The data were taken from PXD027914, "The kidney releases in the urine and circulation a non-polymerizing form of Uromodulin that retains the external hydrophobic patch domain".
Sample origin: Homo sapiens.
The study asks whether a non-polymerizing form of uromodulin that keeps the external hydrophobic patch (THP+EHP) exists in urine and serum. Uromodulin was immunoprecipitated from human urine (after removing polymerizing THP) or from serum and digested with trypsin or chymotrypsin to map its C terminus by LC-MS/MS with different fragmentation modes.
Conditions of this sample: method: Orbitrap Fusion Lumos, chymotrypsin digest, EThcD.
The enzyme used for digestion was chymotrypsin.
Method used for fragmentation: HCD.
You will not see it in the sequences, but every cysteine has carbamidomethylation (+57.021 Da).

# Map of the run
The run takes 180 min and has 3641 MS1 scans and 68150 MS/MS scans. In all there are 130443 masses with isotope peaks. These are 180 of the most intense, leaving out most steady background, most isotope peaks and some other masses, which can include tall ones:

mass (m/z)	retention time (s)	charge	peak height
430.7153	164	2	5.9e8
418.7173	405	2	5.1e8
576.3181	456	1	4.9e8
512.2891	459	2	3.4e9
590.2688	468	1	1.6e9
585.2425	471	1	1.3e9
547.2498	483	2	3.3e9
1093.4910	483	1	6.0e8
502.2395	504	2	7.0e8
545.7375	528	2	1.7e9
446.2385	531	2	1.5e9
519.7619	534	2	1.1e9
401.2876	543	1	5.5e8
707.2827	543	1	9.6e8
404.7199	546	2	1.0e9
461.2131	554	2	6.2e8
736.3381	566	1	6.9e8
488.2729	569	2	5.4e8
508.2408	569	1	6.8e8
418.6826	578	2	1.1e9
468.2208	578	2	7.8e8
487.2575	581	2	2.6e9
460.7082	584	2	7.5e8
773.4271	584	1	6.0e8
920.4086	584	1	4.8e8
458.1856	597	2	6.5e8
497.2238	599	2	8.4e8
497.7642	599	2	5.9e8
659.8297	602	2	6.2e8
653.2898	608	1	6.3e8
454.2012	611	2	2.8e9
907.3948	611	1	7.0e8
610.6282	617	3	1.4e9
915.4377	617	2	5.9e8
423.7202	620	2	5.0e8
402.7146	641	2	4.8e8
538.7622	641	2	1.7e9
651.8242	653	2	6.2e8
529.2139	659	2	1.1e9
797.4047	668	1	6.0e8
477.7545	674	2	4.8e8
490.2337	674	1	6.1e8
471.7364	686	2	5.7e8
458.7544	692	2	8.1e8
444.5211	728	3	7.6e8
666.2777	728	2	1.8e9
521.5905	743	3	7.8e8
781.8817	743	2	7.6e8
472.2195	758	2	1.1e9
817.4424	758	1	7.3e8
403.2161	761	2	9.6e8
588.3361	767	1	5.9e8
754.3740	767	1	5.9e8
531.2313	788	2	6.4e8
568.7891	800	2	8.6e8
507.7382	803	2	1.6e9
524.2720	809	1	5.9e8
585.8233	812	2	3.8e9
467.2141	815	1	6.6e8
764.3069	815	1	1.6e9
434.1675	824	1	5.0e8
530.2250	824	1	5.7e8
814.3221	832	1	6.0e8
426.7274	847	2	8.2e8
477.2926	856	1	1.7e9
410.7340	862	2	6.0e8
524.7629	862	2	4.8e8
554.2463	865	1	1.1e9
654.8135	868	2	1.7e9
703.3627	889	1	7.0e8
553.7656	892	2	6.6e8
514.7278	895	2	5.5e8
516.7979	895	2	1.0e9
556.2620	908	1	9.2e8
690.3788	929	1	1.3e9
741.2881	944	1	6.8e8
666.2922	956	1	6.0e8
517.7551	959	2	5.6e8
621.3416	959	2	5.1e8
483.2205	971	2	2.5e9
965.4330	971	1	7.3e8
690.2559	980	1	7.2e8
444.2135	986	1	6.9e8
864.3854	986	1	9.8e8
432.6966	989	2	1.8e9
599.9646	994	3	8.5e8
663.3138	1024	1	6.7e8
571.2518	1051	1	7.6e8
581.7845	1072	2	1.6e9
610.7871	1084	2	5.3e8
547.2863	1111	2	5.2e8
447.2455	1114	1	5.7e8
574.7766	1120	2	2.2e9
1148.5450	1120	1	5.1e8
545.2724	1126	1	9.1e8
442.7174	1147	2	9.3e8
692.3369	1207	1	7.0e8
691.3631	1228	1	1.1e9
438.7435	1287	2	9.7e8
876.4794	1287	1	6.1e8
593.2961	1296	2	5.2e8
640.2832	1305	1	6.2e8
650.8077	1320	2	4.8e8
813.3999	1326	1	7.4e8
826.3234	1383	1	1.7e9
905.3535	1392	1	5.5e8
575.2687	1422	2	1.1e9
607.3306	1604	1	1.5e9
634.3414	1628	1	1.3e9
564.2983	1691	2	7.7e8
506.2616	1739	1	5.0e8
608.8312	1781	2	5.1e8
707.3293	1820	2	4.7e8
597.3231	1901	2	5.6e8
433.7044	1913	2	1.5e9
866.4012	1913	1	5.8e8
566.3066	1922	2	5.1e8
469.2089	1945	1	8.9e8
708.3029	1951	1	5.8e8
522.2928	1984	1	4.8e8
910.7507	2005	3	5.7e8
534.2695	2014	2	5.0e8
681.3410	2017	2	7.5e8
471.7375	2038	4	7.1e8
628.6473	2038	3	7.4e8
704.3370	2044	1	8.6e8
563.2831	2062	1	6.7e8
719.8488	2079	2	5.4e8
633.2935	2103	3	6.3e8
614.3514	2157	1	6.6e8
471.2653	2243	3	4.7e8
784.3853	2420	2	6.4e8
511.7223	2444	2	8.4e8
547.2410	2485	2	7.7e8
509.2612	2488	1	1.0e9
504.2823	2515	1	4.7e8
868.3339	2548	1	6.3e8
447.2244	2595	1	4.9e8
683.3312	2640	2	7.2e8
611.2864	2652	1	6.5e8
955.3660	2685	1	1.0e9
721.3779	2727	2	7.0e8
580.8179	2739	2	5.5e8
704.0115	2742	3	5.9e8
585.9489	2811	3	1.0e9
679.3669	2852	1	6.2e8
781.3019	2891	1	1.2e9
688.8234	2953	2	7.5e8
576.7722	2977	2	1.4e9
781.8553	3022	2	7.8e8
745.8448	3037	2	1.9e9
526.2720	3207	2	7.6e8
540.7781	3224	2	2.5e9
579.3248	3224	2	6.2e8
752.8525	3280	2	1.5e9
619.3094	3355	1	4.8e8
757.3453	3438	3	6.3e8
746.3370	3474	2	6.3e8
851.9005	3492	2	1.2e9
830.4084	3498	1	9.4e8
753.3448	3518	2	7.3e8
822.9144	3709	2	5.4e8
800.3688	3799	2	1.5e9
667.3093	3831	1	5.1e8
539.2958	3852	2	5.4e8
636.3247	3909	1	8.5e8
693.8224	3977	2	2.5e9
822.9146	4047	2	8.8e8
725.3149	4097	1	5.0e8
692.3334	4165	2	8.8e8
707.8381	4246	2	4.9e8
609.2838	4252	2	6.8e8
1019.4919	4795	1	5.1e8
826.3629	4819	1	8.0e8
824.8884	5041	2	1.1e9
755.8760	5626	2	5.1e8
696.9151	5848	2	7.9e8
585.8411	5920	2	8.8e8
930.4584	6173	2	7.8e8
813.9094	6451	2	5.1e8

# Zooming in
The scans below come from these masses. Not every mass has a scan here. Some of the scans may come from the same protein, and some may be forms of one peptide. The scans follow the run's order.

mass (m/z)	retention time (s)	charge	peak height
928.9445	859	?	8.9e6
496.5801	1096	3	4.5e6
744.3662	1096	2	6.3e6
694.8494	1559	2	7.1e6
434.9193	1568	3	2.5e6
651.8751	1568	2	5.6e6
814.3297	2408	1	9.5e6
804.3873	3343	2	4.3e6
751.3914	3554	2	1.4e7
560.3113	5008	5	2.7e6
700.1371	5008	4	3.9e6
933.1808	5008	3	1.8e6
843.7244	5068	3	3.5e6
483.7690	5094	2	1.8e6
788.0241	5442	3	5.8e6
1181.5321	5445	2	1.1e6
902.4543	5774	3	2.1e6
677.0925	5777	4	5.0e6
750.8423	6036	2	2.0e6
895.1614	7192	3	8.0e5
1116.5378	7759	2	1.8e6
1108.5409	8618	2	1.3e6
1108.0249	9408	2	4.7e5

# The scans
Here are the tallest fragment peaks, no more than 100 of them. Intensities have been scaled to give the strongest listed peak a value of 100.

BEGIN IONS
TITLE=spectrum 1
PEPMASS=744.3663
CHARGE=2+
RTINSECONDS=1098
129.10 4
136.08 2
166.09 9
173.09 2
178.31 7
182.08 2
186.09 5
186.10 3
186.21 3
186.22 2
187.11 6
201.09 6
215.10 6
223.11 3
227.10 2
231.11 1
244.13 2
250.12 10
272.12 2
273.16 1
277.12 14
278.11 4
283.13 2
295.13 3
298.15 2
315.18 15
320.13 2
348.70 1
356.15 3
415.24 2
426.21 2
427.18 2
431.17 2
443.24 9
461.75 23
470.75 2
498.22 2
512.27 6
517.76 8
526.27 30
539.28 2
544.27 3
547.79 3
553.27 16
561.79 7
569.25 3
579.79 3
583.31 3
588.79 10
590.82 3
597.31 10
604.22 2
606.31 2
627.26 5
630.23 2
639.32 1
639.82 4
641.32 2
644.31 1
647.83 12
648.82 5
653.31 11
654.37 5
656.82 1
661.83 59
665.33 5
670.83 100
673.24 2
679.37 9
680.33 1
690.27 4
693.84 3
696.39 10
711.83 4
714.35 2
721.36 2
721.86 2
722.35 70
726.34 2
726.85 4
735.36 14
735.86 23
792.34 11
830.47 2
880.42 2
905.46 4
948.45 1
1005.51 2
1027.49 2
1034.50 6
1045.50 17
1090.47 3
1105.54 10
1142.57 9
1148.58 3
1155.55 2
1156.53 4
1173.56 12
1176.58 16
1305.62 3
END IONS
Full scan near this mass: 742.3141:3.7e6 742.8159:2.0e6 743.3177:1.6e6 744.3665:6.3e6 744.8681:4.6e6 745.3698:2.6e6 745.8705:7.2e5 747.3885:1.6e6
Peak assignments: 166.09 is y1 +F, 295.13 is y2 +E, 792.34 is y7, 948.45 is y8 +R, 1045.50 is y9 +P, 1173.56 is y10 +Q, 665.33 is y11(2+) +R, 693.84 is y12(2+) +G, 315.18 is b3 +TGR, 443.24 is b4 +Q, 696.39 is b6 +PR, 348.70 is b6(2+), 461.75 is b8(2+) +PE, 526.27 is b9(2+) +E, 561.79 is b10(2+) +A, 597.31 is b11(2+) +A, 661.83 is b12(2+) +E, 277.12 is y2-18, 1027.49 is y9-18, 1155.55 is y10-18, 1156.53 is y10-17, 656.82 is y11-17(2+), 298.15 is b3-17, 426.21 is b4-17, 679.37 is b6-17, 905.46 is b8-17, 1034.50 is b9-17, 517.76 is b9-17(2+), 1105.54 is b10-17, 553.27 is b10-17(2+), 1176.58 is b11-17, 588.79 is b11-17(2+), 1305.62 is b12-17, 653.31 is b12-17(2+), 415.24 is a4, 735.36 is parent-18(2+), 735.86 is parent-17(2+), 173.09 is int. EA-28, 201.09 is int. EA, 227.10 is int. PE, 272.12 is int. EAA, 356.15 is int. PEE, 427.18 is int. PEEA, 498.22 is int. PEEAA, 627.26 is int. PEEAAE
Interpretation: TGRQPRPEEAAEF
Match probability: 0.99

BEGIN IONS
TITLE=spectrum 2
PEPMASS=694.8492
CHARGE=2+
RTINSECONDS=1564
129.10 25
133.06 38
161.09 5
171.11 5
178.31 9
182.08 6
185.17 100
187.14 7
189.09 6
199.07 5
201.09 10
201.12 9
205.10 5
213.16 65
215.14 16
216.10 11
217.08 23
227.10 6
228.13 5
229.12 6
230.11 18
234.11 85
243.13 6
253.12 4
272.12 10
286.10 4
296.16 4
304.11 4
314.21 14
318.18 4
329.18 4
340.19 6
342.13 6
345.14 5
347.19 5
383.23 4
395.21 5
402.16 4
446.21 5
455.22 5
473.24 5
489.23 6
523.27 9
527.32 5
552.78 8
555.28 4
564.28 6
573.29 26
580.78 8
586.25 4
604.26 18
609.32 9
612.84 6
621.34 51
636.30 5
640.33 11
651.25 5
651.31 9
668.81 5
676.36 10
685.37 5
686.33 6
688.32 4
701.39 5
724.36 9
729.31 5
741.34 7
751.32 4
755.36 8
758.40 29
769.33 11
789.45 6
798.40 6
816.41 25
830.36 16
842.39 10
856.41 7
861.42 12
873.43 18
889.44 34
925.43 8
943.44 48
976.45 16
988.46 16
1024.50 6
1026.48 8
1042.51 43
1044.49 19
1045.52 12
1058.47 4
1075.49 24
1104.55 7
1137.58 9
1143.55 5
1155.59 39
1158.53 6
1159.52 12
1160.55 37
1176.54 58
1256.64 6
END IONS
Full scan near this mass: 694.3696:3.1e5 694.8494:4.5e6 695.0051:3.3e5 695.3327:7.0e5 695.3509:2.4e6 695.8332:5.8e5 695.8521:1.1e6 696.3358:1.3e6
Peak assignments: 133.06 is y1 +N, 234.11 is y2 +T, 347.19 is y3 +I, 688.32 is y6 +DPE, 873.43 is y8 +GK, 988.46 is y9 +D, 1075.49 is y10 +S, 1176.54 is y11 +T, 213.16 is b2 +LV, 314.21 is b3 +T, 573.29 is b6 +SDG, 701.39 is b7 +K, 816.41 is b8 +D, 1042.51 is b10 +PE, 1155.59 is b11 +I, 1256.64 is b12 +T, 216.10 is y2-18, 217.08 is y2-17, 329.18 is y3-18, 856.41 is y8-17, 1058.47 is y10-17, 1158.53 is y11-18, 1159.52 is y11-17, 383.23 is b4-18, 555.28 is b6-18, 798.40 is b8-18, 1024.50 is b10-18, 1137.58 is b11-18, 185.17 is a2, 686.33 is parent-17(2+), 161.09 is int. TS-28, 187.14 is int. IT-28, 189.09 is int. TS, 201.12 is int. VT, 215.14 is int. IT, 227.10 is int. PE, 243.13 is int. EI, 286.10 is int. TSD-18, 304.11 is int. TSD, 340.19 is int. PEI, 342.13 is int. DPE, 455.22 is int. DPEI
Interpretation: LVTSDGKDPEITN
Match probability: 0.99

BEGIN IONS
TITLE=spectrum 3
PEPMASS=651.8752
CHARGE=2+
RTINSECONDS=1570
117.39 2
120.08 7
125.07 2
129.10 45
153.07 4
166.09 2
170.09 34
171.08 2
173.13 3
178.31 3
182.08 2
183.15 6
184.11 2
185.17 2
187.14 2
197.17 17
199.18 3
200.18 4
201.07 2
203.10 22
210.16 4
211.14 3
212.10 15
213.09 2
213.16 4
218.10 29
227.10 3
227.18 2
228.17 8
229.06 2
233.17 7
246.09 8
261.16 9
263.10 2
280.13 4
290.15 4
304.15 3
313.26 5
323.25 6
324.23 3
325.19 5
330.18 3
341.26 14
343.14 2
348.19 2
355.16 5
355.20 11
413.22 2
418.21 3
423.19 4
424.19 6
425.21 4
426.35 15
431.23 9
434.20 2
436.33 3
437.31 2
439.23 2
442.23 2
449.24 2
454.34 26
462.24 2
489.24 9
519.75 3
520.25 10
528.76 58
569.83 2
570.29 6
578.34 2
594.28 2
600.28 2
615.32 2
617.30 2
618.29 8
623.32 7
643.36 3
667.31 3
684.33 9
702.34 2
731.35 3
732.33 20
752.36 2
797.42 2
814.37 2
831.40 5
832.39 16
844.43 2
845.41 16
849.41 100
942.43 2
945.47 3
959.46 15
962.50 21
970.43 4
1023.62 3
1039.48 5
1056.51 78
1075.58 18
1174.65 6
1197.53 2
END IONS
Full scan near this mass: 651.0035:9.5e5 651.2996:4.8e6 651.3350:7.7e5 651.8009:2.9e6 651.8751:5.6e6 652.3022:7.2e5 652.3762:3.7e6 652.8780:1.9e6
Peak assignments: 166.09 is y1 +F, 280.13 is y2 +N, 623.32 is y5 +KSQ, 752.36 is y6 +E, 849.41 is y7 +P, 425.21 is y7(2+), 962.50 is y8 +I, 1075.58 is y9 +I, 1174.65 is y10 +V, 228.17 is b2 +KV, 341.26 is b3 +I, 454.34 is b4 +I, 1023.62 is b9, 263.10 is y2-17, 831.40 is y7-18, 832.39 is y7-17, 945.47 is y8-17, 210.16 is b2-18, 211.14 is b2-17, 323.25 is b3-18, 324.23 is b3-17, 436.33 is b4-18, 437.31 is b4-17, 200.18 is a2, 313.26 is a3, 426.35 is a4, 643.36 is parent-17(2+), 355.20 is int. PEK, 442.23 is int. PEKS, 570.29 is int. PEKSQ, 684.33 is int. PEKSQN, 120.08 is immonium F
Interpretation: KVIIPEKSQNF
Match probability: 0.99

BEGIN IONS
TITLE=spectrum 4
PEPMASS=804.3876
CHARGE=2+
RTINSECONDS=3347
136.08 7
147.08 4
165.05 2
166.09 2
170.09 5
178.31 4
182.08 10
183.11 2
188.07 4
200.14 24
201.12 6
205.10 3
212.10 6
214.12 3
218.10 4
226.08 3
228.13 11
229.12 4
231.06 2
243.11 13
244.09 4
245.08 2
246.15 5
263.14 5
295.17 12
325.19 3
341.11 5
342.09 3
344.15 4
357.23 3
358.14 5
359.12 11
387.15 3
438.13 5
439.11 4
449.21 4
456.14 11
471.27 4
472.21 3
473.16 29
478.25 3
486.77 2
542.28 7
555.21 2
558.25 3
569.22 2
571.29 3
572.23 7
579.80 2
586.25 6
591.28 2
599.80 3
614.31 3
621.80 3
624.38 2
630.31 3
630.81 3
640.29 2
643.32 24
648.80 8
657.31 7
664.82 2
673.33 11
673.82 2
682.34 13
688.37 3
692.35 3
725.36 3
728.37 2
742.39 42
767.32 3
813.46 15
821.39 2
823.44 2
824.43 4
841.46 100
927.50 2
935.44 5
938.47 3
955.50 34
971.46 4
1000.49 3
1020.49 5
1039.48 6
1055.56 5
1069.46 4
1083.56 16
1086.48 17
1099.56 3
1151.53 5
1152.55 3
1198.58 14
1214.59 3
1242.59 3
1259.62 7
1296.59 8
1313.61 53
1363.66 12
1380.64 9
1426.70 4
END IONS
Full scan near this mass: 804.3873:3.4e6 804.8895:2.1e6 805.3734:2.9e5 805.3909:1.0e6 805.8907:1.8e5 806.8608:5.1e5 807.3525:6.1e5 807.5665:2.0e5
Peak assignments: 182.08 is y1 +Y, 295.17 is y2 +L, 767.32 is y6, 1380.64 is y12, 228.13 is b2 +NI, 471.27 is b4 +SR, 643.32 is b6 +GD, 742.39 is b7 +V, 841.46 is b8 +V, 955.50 is b9 +N, 478.25 is b9(2+), 1083.56 is b10 +Q, 542.28 is b10(2+), 1198.58 is b11 +D, 599.80 is b11(2+), 1313.61 is b12 +D, 657.31 is b12(2+), 1426.70 is b13 +L, 725.36 is b7-17, 823.44 is b8-18, 824.43 is b8-17, 938.47 is b9-17, 591.28 is b11-17(2+), 1296.59 is b12-17, 648.80 is b12-17(2+), 200.14 is a2, 813.46 is a8, 927.50 is a9, 1055.56 is a10, 183.11 is int. IS-18, 201.12 is int. IS, 214.12 is int. VN, 229.12 is int. DL, 231.06 is int. DD, 243.11 is int. NQ, 244.09 is int. QD, 344.15 is int. DDL, 357.23 is int. ISR, 358.14 is int. NQD, 359.12 is int. QDD, 472.21 is int. QDDL, 473.16 is int. NQDD, 136.08 is immonium Y
Interpretation: NISRGDVVNQDDLY
Match probability: 0.99

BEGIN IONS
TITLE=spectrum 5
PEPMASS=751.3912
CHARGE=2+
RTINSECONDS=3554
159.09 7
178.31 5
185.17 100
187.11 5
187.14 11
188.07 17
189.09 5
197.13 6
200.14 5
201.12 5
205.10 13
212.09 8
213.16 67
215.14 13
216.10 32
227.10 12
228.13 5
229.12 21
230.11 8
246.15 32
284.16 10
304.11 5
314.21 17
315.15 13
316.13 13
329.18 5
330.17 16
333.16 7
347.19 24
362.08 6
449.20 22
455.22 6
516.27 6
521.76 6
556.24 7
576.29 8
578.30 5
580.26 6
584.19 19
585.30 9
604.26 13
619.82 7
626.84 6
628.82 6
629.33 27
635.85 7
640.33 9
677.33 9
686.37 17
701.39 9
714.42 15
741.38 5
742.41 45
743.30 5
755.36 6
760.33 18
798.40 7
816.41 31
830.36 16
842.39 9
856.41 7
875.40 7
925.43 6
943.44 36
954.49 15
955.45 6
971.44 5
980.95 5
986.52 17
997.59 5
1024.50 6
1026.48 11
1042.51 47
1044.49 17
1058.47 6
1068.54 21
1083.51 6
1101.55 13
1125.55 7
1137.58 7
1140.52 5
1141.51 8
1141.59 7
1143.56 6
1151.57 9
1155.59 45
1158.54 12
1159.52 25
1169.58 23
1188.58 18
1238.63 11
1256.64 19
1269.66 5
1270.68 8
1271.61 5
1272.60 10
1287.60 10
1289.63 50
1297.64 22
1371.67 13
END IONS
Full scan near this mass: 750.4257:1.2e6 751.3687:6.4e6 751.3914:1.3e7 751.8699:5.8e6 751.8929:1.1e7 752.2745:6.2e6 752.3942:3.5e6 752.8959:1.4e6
Compared with scan 2, this peptide measures about 113.08 Da heavier. The peaks in common include that scan's b2, b3, b7, b8, b10, b11 and b12. Shifted by that mass: that scan's y1 to 246.15 (y2 here), y2 to 347.19 (y3 here), y8 to 986.52 (y9 here), y9 to 1101.55 (y10 here), y10 to 1188.58 (y11 here).
Peak assignments: 246.15 is y2 +NL, 347.19 is y3 +T, 686.37 is y6 +PEI, 986.52 is y9 +GKD, 1101.55 is y10 +D, 1188.58 is y11 +S, 1289.63 is y12 +T, 213.16 is b2 +LV, 314.21 is b3 +T, 516.27 is b5 +SD, 701.39 is b7 +GK, 816.41 is b8 +D, 1042.51 is b10 +PE, 521.76 is b10(2+), 1155.59 is b11 +I, 578.30 is b11(2+), 1256.64 is b12 +T, 628.82 is b12(2+), 228.13 is y2-18, 229.12 is y2-17, 329.18 is y3-18, 330.17 is y3-17, 1271.61 is y12-18, 1272.60 is y12-17, 1371.67 is y13-17, 798.40 is b8-18, 1024.50 is b10-18, 1137.58 is b11-18, 1238.63 is b12-18, 619.82 is b12-18(2+), 677.33 is b13-17(2+), 185.17 is a2, 187.14 is int. IT-28, 189.09 is int. TS, 197.13 is int. IT-18, 201.12 is int. VT, 215.14 is int. IT, 216.10 is int. TN, 227.10 is int. PE, 304.11 is int. TSD, 455.22 is int. DPEI
Interpretation: LVTSDGKDPEITNL
Match probability: 0.99

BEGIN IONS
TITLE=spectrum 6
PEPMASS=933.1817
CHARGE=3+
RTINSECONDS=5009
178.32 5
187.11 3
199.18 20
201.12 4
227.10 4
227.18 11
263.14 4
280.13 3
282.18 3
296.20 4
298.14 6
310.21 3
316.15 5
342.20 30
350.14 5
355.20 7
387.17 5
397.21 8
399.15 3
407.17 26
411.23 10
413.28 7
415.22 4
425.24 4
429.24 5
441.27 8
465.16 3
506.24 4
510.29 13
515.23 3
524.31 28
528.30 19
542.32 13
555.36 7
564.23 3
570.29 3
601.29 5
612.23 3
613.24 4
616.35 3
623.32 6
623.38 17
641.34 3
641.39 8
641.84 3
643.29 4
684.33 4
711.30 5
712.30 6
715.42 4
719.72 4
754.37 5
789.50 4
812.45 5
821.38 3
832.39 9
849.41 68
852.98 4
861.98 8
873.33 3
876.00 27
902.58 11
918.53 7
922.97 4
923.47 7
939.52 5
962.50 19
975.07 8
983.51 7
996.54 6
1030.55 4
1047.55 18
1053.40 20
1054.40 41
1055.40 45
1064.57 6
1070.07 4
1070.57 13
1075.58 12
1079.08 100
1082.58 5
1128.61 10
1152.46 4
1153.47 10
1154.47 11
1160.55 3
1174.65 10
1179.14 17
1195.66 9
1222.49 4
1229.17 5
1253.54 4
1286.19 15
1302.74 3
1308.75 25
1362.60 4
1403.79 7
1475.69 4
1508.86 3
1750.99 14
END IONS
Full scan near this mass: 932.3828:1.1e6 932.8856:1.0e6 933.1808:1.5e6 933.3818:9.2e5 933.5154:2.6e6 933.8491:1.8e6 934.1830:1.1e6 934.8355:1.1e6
Compared with scan 3, this peptide measures about 1494.79 Da heavier. Shared peaks include that scan's y2, y5, y7, y8, y9 and y10.
Peak assignments: 280.13 is y2 +NF, 623.32 is y5 +KSQ, 849.41 is y7 +PE, 962.50 is y8 +I, 1075.58 is y9 +I, 1174.65 is y10 +V, 1302.74 is y11 +K, 1403.79 is y12 +T, 1750.99 is y15 +PHI, 876.00 is y15(2+), 1030.55 is y18(2+) +GHD, 1079.08 is y19(2+) +P, 1128.61 is y20(2+) +V, 1179.14 is y21(2+) +T, 1286.19 is y23(2+) +N[Deamidated]V, 227.18 is b2 +II, 342.20 is b3 +N[Deamidated], 441.27 is b4 +V, 542.32 is b5 +T, 641.39 is b6 +V, 1047.55 is b10, 641.34 is b12(2+) +PH, 812.45 is b15(2+) +ITK, 861.98 is b16(2+) +V, 918.53 is b17(2+) +I, 975.07 is b18(2+) +I, 832.39 is y7-17, 1070.07 is y19-18(2+), 1070.57 is y19-17(2+), 524.31 is b5-18, 623.38 is b6-18, 852.98 is b16-18(2+), 199.18 is a2, 413.28 is a4, 201.12 is int. VT, 227.10 is int. PE, 298.14 is int. N[Deamidated]VT-18, 316.15 is int. N[Deamidated]VT, 355.20 is int. PEK, 407.17 is int. PGHD, 415.22 is int. N[Deamidated]VTV, 429.24 is int. IN[Deamidated]VT, 570.29 is int. PEKSQ, 684.33 is int. PEKSQN, 641.84 is b12(2+) M+1
Interpretation: IIN[Deamidated]VTVPGHDPHITKVIIPEKSQNF
Match probability: 0.99

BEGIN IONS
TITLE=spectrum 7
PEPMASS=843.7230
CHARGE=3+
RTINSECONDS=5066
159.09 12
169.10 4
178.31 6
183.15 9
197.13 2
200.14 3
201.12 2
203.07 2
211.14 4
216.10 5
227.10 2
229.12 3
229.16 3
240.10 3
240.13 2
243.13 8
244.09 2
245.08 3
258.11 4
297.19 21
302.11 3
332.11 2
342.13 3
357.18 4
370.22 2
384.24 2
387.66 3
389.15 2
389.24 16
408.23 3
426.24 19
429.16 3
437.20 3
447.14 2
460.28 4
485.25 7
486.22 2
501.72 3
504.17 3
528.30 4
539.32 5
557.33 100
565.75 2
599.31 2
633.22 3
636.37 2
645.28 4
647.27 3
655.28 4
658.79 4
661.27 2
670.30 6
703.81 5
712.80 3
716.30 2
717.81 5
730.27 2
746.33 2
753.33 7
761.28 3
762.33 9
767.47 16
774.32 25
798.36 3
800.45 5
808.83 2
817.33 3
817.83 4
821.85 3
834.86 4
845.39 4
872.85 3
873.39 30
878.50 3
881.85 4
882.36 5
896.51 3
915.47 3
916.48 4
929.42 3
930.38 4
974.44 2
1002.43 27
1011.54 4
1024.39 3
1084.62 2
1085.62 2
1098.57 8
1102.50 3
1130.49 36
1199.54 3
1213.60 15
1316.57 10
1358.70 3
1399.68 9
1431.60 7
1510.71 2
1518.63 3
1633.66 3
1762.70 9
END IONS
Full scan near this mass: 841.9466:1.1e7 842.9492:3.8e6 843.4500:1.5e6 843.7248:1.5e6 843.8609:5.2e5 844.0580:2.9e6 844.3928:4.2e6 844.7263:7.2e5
Peak assignments: 389.24 is y3 +KEL, 460.28 is y4 +A, 557.33 is y5 +P, 767.47 is y7 +PI, 384.24 is y7(2+), 896.51 is y8 +E, 1011.54 is y9 +D, 1098.57 is y10 +S, 1213.60 is y11 +D, 1399.68 is y12 +W, 370.22 is b4, 485.25 is b5 +D, 645.28 is b6 +C, 774.32 is b7 +E, 387.66 is b7(2+), 873.39 is b8 +V, 437.20 is b8(2+), 1002.43 is b9 +E, 501.72 is b9(2+), 1130.49 is b10 +Q, 565.75 is b10(2+), 1316.57 is b11 +W, 658.79 is b11(2+), 1431.60 is b12 +D, 716.30 is b12(2+), 1518.63 is b13 +S, 1633.66 is b14 +D, 817.33 is b14(2+), 1762.70 is b15 +E, 881.85 is b15(2+), 930.38 is b16(2+) +P, 1199.54 is b21(2+), 243.13 is y2-18, 539.32 is y5-18, 878.50 is y8-18, 1510.71 is y13-17, 808.83 is b14-17(2+), 872.85 is b15-18(2+), 746.33 is a7, 845.39 is a8, 974.44 is a9, 1102.50 is a10, 169.10 is int. PA, 183.15 is int. PI-28, 200.14 is int. AK, 201.12 is int. EV-28, 203.07 is int. DS, 211.14 is int. PI, 227.10 is int. EP, 229.12 is int. EV, 240.10 is int. EQ-18, 245.08 is int. DE, 258.11 is int. EQ, 297.19 is int. PAK, 302.11 is int. WD, 332.11 is int. SDE, 342.13 is int. DEP, 357.18 is int. VEQ, 389.15 is int. CEV, 426.24 is int. PAKE, 429.16 is int. SDEP, 447.14 is int. DSDE, 486.22 is int. EVEQ, 504.17 is int. DCEV, 636.37 is int. PIPAKE, 159.09 is immonium W, 817.83 is b14(2+) M+1, 882.36 is b15(2+) M+1
Interpretation: ARAADCEVEQWDSDEPIPAKEL
Match probability: 0.99

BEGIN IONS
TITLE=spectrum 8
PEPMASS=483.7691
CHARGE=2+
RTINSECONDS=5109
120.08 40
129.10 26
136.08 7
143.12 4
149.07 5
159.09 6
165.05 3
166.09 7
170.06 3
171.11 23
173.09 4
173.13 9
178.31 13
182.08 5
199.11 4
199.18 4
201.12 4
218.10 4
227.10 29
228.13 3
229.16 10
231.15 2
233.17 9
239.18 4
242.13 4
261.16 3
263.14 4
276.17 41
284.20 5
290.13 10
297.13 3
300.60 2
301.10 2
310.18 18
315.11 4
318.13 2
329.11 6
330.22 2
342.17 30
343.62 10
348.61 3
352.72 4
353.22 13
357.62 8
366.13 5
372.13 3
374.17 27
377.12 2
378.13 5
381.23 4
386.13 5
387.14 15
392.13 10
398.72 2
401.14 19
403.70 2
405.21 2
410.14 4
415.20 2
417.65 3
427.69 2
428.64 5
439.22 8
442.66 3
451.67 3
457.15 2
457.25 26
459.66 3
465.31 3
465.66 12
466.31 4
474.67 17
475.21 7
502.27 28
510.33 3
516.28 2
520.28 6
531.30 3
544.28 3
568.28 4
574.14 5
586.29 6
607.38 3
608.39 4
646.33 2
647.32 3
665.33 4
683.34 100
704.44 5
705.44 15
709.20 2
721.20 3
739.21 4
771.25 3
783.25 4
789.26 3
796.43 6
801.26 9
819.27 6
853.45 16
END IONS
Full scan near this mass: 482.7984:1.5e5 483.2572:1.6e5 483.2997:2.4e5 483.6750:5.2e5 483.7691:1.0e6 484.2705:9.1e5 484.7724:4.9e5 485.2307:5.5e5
Peak assignments: 182.08 is y1 +Y, 310.18 is y2 +K, 457.25 is y3 +F, 586.29 is y4 +E, 683.34 is y5 +P, 342.17 is y5(2+), 796.43 is y6 +I, 398.72 is y6(2+), 853.45 is y7 +G, 171.11 is b2 +IG, 284.20 is b3 +I, 568.28 is y4-18, 665.33 is y5-18, 143.12 is a2, 374.17 is int. PEF, 405.21 is int. EFK, 502.27 is int. PEFK, 120.08 is immonium F, 136.08 is immonium Y
Interpretation: IGIPEFKY
Match probability: 0.99

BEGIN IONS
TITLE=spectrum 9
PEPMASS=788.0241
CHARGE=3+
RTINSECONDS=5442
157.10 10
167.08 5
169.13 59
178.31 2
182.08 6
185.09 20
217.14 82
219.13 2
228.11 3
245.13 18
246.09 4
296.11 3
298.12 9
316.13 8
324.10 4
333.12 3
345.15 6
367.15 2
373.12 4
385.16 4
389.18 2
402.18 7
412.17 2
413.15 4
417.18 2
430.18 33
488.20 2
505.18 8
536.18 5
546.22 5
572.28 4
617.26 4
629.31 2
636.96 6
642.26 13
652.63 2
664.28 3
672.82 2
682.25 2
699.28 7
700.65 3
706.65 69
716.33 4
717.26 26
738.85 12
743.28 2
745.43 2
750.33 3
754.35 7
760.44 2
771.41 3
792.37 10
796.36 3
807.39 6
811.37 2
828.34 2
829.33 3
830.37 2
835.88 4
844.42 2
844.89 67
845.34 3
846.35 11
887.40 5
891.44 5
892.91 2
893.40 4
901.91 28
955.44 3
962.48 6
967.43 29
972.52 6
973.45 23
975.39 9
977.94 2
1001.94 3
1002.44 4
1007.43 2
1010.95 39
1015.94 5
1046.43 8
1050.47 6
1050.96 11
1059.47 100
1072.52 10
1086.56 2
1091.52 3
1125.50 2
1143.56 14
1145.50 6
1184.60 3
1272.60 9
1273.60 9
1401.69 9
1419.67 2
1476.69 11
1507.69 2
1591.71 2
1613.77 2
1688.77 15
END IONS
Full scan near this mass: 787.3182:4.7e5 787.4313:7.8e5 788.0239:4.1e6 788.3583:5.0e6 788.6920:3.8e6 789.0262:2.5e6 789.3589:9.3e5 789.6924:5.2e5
Peak assignments: 182.08 is y1 +Y, 345.15 is y2 +Y, 505.18 is y3 +C, 717.26 is y5 +PD, 973.45 is y7 +KK, 1072.52 is y8 +V, 1143.56 is y9 +A, 572.28 is y9(2+), 1272.60 is y10 +E, 1419.67 is y11 +F, 1476.69 is y12 +G, 738.85 is y12(2+), 1591.71 is y13 +D, 796.36 is y13(2+), 1688.77 is y14 +P, 844.89 is y14(2+), 901.91 is y15(2+) +N, 967.43 is y16(2+) +M, 1010.95 is y17(2+) +S, 1059.47 is y18(2+) +P, 706.65 is y18(3+), 750.33 is y19(3+) +M, 245.13 is b2 +IM, 955.44 is y7-18, 835.88 is y14-18(2+), 892.91 is y15-18(2+), 893.40 is y15-17(2+), 1001.94 is y17-18(2+), 1002.44 is y17-17(2+), 1050.47 is y18-18(2+), 1050.96 is y18-17(2+), 217.14 is a2, 157.10 is int. PS-28, 167.08 is int. PS-18, 185.09 is int. PS, 246.09 is int. MN, 296.11 is int. CY-28, 298.12 is int. MPS-18, 316.13 is int. MPS, 324.10 is int. CY, 333.12 is int. SMN, 373.12 is int. PDC, 417.18 is int. PDGF, 430.18 is int. PSMN, 536.18 is int. PDCY, 546.22 is int. PDGFE, 617.26 is int. PDGFEA, 642.26 is int. PSMNPD, 1273.60 is y10 M+1
Interpretation: IMPSMNPDGFEAVKKPDCYY
Match probability: 0.99

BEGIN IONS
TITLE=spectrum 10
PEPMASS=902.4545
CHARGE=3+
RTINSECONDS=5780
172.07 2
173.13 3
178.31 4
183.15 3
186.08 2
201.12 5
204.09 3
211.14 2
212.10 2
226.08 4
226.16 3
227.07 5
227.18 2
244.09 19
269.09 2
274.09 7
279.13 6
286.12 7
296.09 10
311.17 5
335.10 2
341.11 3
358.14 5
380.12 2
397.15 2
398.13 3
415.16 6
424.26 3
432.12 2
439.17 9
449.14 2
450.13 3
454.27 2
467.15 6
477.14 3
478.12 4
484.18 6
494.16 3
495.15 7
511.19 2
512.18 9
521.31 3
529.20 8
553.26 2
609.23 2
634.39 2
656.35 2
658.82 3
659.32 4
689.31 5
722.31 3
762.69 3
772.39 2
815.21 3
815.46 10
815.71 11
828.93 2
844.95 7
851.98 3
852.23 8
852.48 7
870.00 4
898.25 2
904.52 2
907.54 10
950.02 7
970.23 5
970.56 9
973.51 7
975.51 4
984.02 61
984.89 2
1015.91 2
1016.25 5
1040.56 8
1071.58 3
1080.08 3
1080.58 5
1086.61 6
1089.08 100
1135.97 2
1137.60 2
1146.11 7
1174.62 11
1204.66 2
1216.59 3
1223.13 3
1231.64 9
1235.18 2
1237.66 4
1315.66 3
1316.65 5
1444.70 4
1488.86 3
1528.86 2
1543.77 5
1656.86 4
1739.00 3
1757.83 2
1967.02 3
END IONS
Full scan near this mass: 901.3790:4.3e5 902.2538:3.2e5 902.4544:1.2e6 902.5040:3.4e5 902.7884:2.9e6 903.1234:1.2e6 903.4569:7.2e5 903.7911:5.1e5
Peak assignments: 279.13 is y2 +PY, 439.17 is y3 +C, 689.31 is y5 +HI, 973.51 is y7 +RK, 1216.59 is y9 +QD, 1315.66 is y10 +V, 1444.70 is y11 +E, 1543.77 is y12 +V, 772.39 is y12(2+), 1656.86 is y13 +I, 828.93 is y13(2+), 1967.02 is y16 +PNV, 984.02 is y16(2+), 1040.56 is y17(2+) +L, 1089.08 is y18(2+) +P, 1146.11 is y19(2+) +N, 1174.62 is y20(2+) +G, 1231.64 is y21(2+) +N, 244.09 is b2 +DQ, 358.14 is b3 +N, 415.16 is b4 +G, 529.20 is b5 +N, 975.51 is y16-17(2+), 1080.08 is y18-18(2+), 1080.58 is y18-17(2+), 1137.60 is y19-17(2+), 1223.13 is y21-17(2+), 226.08 is b2-18, 227.07 is b2-17, 341.11 is b3-17, 397.15 is b4-18, 398.13 is b4-17, 511.19 is b5-18, 512.18 is b5-17, 609.23 is b6-17, 722.31 is b7-17, 172.07 is int. NG, 183.15 is int. PL-28, 211.14 is int. PL, 212.10 is int. NP, 286.12 is int. NGN, 311.17 is int. PNV, 424.26 is int. LPNV, 521.31 is int. PLPNV, 634.39 is int. PLPNVI
Interpretation: DQNGNPLPNVIVEVQDRKHICPY
Match probability: 0.99

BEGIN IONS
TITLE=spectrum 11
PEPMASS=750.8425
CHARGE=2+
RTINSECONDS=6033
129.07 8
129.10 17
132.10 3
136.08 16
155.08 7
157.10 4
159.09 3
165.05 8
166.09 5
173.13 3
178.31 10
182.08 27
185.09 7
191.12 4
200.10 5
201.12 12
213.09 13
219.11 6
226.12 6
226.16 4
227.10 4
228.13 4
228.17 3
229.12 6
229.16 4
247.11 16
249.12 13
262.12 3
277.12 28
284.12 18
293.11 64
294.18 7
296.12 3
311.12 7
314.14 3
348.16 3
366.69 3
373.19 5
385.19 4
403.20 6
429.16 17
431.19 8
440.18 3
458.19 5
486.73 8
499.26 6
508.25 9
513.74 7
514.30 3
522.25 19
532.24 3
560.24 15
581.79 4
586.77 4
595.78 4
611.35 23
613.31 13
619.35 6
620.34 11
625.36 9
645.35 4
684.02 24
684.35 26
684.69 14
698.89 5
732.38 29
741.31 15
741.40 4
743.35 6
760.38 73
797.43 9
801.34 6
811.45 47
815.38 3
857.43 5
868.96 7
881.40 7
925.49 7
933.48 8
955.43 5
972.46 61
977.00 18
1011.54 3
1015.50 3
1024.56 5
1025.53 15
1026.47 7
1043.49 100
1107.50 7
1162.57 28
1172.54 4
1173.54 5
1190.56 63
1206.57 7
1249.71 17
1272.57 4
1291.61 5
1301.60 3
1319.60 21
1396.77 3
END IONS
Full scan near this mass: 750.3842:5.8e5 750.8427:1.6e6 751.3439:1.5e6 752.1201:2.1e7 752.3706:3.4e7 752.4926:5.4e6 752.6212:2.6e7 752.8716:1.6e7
Peak assignments: 182.08 is y1 +Y, 311.12 is y2 +E, 458.19 is y3 +F, 741.31 is y6 +PDA, 1272.57 is y10, 229.12 is b2 +DL, 499.26 is b4 +NR, 613.31 is b5 +N, 760.38 is b6 +F, 857.43 is b7 +P, 972.46 is b8 +D, 486.73 is b8(2+), 1043.49 is b9 +A, 522.25 is b9(2+), 1190.56 is b10 +F, 595.78 is b10(2+), 1319.60 is b11 +E, 293.11 is y2-18, 440.18 is y3-18, 743.35 is b6-17, 955.43 is b8-17, 1026.47 is b9-17, 513.74 is b9-17(2+), 1172.54 is b10-18, 1173.54 is b10-17, 586.77 is b10-18(2+), 1301.60 is b11-18, 201.12 is a2, 732.38 is a6, 1015.50 is a9, 1162.57 is a10, 1291.61 is a11, 185.09 is int. PD-28, 191.12 is int. AF-28, 213.09 is int. PD, 219.11 is int. AF, 228.13 is int. LN, 249.12 is int. FE-28, 262.12 is int. NF, 277.12 is int. FE, 284.12 is int. PDA, 348.16 is int. AFE, 431.19 is int. FPDA, 560.24 is int. PDAFE, 136.08 is immonium Y
Interpretation: DLNRNFPDAFEY
Match probability: 0.99

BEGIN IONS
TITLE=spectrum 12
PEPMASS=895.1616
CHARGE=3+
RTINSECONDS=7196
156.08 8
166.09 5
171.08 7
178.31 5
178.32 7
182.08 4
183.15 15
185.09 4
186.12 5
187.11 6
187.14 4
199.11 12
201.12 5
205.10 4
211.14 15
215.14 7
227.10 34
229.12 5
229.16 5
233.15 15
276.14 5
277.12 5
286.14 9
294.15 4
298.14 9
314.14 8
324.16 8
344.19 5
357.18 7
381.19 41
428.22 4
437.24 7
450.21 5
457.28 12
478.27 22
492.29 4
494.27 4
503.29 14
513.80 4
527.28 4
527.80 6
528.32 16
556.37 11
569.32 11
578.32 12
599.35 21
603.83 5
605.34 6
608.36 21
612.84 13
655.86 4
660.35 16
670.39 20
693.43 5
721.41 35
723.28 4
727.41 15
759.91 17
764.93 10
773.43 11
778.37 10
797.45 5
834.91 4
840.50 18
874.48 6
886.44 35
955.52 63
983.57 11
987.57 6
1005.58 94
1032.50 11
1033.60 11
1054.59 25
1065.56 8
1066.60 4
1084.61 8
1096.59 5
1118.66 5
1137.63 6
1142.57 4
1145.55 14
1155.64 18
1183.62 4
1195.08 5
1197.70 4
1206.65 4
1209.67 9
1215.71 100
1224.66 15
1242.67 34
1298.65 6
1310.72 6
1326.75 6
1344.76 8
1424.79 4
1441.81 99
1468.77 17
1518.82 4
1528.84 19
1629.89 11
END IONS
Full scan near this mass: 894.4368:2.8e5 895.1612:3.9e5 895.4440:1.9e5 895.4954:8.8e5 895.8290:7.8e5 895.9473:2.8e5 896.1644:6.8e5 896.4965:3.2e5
Peak assignments: 233.15 is y2 +TL, 556.37 is y5 +PLL, 693.43 is y6 +H, 1005.58 is y9 +PTN, 503.29 is y9(2+), 1118.66 is y10 +L, 1215.71 is y11 +P, 608.36 is y11(2+), 1344.76 is y12 +E, 1441.81 is y13 +P, 721.41 is y13(2+), 1528.84 is y14 +S, 764.93 is y14(2+), 1629.89 is y15 +T, 344.19 is b4, 457.28 is b5 +I, 528.32 is b6 +A, 599.35 is b7 +A, 670.39 is b8 +A, 727.41 is b9 +G, 840.50 is b10 +L, 955.52 is b11 +D, 478.27 is b11(2+), 1054.59 is b12 +V, 527.80 is b12(2+), 1155.64 is b13 +T, 578.32 is b13(2+), 1242.67 is b14 +S, 1468.77 is b16 +PE, 215.14 is y2-18, 987.57 is y9-18, 1197.70 is y11-18, 1326.75 is y12-18, 1424.79 is y13-17, 1137.63 is b13-18, 569.32 is b13-18(2+), 1224.66 is b14-18, 612.84 is b14-18(2+), 183.15 is int. PL-28, 185.09 is int. SP, 186.12 is int. GK, 199.11 is int. PT, 201.12 is int. VT, 211.14 is int. PL, 227.10 is int. PE, 229.12 is int. LD, 286.14 is int. GLD, 314.14 is int. SPE, 324.16 is int. PEP, 357.18 is int. AGLD, 437.24 is int. PEPL, 450.21 is int. PTNH, 660.35 is int. PLPTNH
Interpretation: ASGKIAAAGLDVTSPEPLPTNHPLLTL
Match probability: 0.99

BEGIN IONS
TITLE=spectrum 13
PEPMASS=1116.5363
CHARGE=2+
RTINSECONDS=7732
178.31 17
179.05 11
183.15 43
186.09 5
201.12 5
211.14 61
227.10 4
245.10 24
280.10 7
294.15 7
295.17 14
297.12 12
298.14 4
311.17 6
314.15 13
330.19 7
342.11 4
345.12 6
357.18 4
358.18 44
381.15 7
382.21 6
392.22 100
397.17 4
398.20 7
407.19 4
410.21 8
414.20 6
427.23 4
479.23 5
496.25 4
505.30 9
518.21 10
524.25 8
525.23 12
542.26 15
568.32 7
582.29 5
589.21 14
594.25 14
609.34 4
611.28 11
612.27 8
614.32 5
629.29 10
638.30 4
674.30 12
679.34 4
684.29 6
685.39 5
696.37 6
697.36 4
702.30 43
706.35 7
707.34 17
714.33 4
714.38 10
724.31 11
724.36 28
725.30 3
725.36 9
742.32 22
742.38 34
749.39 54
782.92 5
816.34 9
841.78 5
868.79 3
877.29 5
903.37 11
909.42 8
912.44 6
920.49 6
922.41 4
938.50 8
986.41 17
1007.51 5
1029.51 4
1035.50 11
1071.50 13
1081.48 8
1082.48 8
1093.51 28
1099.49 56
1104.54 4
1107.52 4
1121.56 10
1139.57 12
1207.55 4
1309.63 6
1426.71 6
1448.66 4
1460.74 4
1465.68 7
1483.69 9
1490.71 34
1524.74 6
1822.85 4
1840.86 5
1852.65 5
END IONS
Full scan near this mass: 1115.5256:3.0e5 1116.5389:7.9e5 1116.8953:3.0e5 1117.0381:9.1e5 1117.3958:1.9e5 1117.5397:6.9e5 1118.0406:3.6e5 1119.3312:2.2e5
Peak assignments: 295.17 is y2 +LY, 392.22 is y3 +P, 505.30 is y4 +I, 749.39 is y6 +PM[Oxidation], 909.42 is y7 +C, 1093.51 is y9 +PS, 1207.55 is y10 +N, 1490.71 is y13 +PVS, 186.09 is b2 +QG, 314.15 is b3 +Q, 427.23 is b4 +L, 542.26 is b5 +D, 629.29 is b6 +S, 742.38 is b7 +I, 938.50 is b9 +PV, 1139.57 is b11 +SN, 1483.69 is b14 +PSC, 1840.86 is b17 +PM[Oxidation]I, 685.39 is y6-64, 1029.51 is y9-64, 1426.71 is y13-64, 297.12 is b3-17, 410.21 is b4-17, 524.25 is b5-18, 525.23 is b5-17, 611.28 is b6-18, 612.27 is b6-17, 724.36 is b7-18, 920.49 is b9-18, 1121.56 is b11-18, 1465.68 is b14-18, 1822.85 is b17-18, 714.38 is a7, 183.15 is int. IP-28, 201.12 is int. SI, 211.14 is int. IP, 245.10 is int. PM[Oxidation], 345.12 is int. PSC, 357.18 is int. QLD, 358.18 is int. PM[Oxidation]I, 398.20 is int. PVSN, 414.20 is int. GQLD, 518.21 is int. CPM[Oxidation]I, 568.32 is int. PM[Oxidation]IPL, 582.29 is int. PVSNPS, 589.21 is int. PSCPM[Oxidation], 702.30 is int. PSCPM[Oxidation]I
Interpretation: QGQLDSIPVSNPSCPM[Oxidation]IPLY
Match probability: 0.99

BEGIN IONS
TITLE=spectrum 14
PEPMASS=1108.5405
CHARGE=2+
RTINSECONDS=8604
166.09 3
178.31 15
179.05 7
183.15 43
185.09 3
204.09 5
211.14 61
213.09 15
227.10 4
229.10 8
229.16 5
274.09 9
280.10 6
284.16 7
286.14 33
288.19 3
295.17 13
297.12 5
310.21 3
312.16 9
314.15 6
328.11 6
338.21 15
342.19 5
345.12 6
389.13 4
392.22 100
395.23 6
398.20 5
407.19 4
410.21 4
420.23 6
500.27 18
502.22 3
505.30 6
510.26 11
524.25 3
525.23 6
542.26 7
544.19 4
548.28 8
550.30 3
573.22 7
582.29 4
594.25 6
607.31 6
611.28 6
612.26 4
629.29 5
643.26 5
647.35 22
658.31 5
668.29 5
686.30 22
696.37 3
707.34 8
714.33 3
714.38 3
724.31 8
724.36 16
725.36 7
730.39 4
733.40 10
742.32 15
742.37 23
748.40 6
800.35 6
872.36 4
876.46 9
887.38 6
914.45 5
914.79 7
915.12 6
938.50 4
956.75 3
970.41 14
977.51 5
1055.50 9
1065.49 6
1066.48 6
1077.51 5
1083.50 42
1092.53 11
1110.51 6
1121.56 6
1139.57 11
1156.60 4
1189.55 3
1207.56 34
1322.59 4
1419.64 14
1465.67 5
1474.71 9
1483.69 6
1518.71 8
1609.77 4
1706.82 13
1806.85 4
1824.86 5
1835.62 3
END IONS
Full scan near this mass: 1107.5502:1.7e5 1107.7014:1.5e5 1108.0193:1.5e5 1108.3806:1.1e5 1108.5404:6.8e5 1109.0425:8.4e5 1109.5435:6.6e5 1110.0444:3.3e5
Against scan 13, this peptide measures about 15.99 Da lighter. The peaks in common include that scan's b6, b7, b9, b11, b14, y2, y3 and y4. Moved by the same mass: that scan's b17 to 1824.86, y6 to 733.40, y9 to 1077.51, y13 to 1474.71.
Peak assignments: 295.17 is y2 +LY, 392.22 is y3 +P, 505.30 is y4 +I, 733.40 is y6 +PM, 1077.51 is y9 +PSC, 1474.71 is y13, 314.15 is b3 +QGQ, 542.26 is b5 +LD, 629.29 is b6 +S, 742.37 is b7 +I, 938.50 is b9 +PV, 1139.57 is b11 +SN, 1483.69 is b14 +PSC, 1824.86 is b17 +PMI, 297.12 is b3-17, 410.21 is b4-17, 524.25 is b5-18, 525.23 is b5-17, 611.28 is b6-18, 612.26 is b6-17, 724.36 is b7-18, 1121.56 is b11-18, 1465.67 is b14-18, 1806.85 is b17-18, 714.38 is a7, 284.16 is int. PVS, 310.21 is int. IPV, 342.19 is int. PMI, 345.12 is int. PSC, 389.13 is int. CPM, 398.20 is int. PVSN, 502.22 is int. CPMI, 573.22 is int. PSCPM, 582.29 is int. PVSNPS, 686.30 is int. PSCPMI
Interpretation: QGQLDSIPVSNPSCPMIPLY
Match probability: 0.99

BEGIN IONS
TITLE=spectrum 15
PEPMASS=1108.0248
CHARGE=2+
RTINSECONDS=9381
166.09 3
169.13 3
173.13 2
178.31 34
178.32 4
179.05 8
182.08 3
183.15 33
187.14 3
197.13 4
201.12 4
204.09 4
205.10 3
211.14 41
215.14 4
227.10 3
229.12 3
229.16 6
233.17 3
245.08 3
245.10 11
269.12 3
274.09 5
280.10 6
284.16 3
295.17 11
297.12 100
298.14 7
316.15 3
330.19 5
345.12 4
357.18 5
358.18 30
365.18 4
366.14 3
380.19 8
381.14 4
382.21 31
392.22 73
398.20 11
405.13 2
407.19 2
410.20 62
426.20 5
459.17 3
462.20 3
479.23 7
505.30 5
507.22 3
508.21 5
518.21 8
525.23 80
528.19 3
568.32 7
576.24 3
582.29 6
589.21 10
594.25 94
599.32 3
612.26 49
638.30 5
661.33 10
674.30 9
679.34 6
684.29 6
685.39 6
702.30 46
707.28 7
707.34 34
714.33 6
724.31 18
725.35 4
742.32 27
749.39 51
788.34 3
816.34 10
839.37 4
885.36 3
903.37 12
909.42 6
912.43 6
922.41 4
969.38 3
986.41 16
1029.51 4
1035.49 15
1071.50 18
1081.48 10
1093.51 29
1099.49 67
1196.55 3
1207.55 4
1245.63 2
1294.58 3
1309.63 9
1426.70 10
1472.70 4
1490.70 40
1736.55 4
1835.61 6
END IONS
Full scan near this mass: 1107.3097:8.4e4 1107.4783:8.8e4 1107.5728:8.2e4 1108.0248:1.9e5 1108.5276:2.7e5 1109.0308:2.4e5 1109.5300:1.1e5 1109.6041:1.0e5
Compared with scan 13, this peptide measures about 17.02 Da lighter. The peaks in common include scan 13's y2, y3, y4, y6, y7, y9, y10 and y13. Moved by the same mass: scan 13's b3 to 297.12, b4 to 410.20, b5 to 525.23, b6 to 612.26, b7 to 725.35.
Peak assignments: 182.08 is y1 +Y, 295.17 is y2 +L, 392.22 is y3 +P, 505.30 is y4 +I, 749.39 is y6 +PM[Oxidation], 909.42 is y7 +C, 1093.51 is y9 +PS, 1207.55 is y10 +N, 1294.58 is y11 +S, 1490.70 is y13 +PV, 297.12 is b3 +[Gln->pyro-Glu]-QGQ, 410.20 is b4 +L, 525.23 is b5 +D, 612.26 is b6 +S, 725.35 is b7 +I, 685.39 is y6-64, 1029.51 is y9-64, 1426.70 is y13-64, 1472.70 is y13-18, 280.10 is b3-17, 507.22 is b5-18, 508.21 is b5-17, 594.25 is b6-18, 707.34 is b7-18, 269.12 is a3, 382.21 is a4, 169.13 is int. PV-28, 173.13 is int. SI-28, 183.15 is int. IP-28, 197.13 is int. PV, 201.12 is int. SI, 211.14 is int. IP, 229.12 is int. LD, 245.10 is int. PM[Oxidation], 284.16 is int. PVS, 298.14 is int. LDS-18, 316.15 is int. LDS, 345.12 is int. PSC, 357.18 is int. QLD, 358.18 is int. PM[Oxidation]I, 398.20 is int. PVSN, 405.13 is int. CPM[Oxidation], 459.17 is int. NPSC, 518.21 is int. CPM[Oxidation]I, 568.32 is int. PM[Oxidation]IPL, 582.29 is int. PVSNPS, 589.21 is int. PSCPM[Oxidation], 702.30 is int. PSCPM[Oxidation]I
Interpretation: [Gln->pyro-Glu]-QGQLDSIPVSNPSCPM[Oxidation]IPLY
Match probability: 0.99

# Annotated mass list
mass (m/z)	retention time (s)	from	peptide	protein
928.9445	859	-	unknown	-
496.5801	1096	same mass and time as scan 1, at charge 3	TGRQPRPEEAAEF	GRHPR
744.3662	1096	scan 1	TGRQPRPEEAAEF	GRHPR
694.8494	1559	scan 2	LVTSDGKDPEITN	CPM
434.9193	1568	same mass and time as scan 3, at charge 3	KVIIPEKSQNF	CPM
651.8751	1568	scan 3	KVIIPEKSQNF	CPM
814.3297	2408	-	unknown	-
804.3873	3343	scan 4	NISRGDVVNQDDLY	GRHPR
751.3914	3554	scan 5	LVTSDGKDPEITNL	CPM
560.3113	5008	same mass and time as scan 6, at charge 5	IIN[Deamidated]VTVPGHDPHITKVIIPEKSQNF	CPM
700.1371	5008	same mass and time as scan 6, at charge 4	IIN[Deamidated]VTVPGHDPHITKVIIPEKSQNF	CPM
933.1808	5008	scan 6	IIN[Deamidated]VTVPGHDPHITKVIIPEKSQNF	CPM
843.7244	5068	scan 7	ARAADCEVEQWDSDEPIPAKEL	GRHPR
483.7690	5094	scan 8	IGIPEFKY	CPM
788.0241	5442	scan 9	IMPSMNPDGFEAVKKPDCYY	CPM
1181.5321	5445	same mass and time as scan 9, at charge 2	IMPSMNPDGFEAVKKPDCYY	CPM
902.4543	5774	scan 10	DQNGNPLPNVIVEVQDRKHICPY	CPM
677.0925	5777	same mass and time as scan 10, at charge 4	DQNGNPLPNVIVEVQDRKHICPY	CPM
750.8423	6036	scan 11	DLNRNFPDAFEY	CPM
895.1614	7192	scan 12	ASGKIAAAGLDVTSPEPLPTNHPLLTL	GRHPR
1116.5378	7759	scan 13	QGQLDSIPVSNPSCPM[Oxidation]IPLY	CPM
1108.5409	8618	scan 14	QGQLDSIPVSNPSCPMIPLY	CPM
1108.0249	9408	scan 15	[Gln->pyro-Glu]-QGQLDSIPVSNPSCPM[Oxidation]IPLY	CPM

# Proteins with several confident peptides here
- Scans 1, 4, 7 and 12: 4 peptides of Glyoxylate reductase/hydroxypyruvate reductase (GRHPR, Q9UBQ7). These scans cover residues 24-45, 183-195, 242-255 and 259-285 of its 328 residues.
- Scans 2, 3, 5, 6, 8, 9, 10, 11, 13, 14 and 15: 9 peptides of Carboxypeptidase M (CPM, P14384). These scans cover residues 71-78, 100-113, 121-140, 151-162, 321-343, 361-385 and 397-416 of its 443 residues.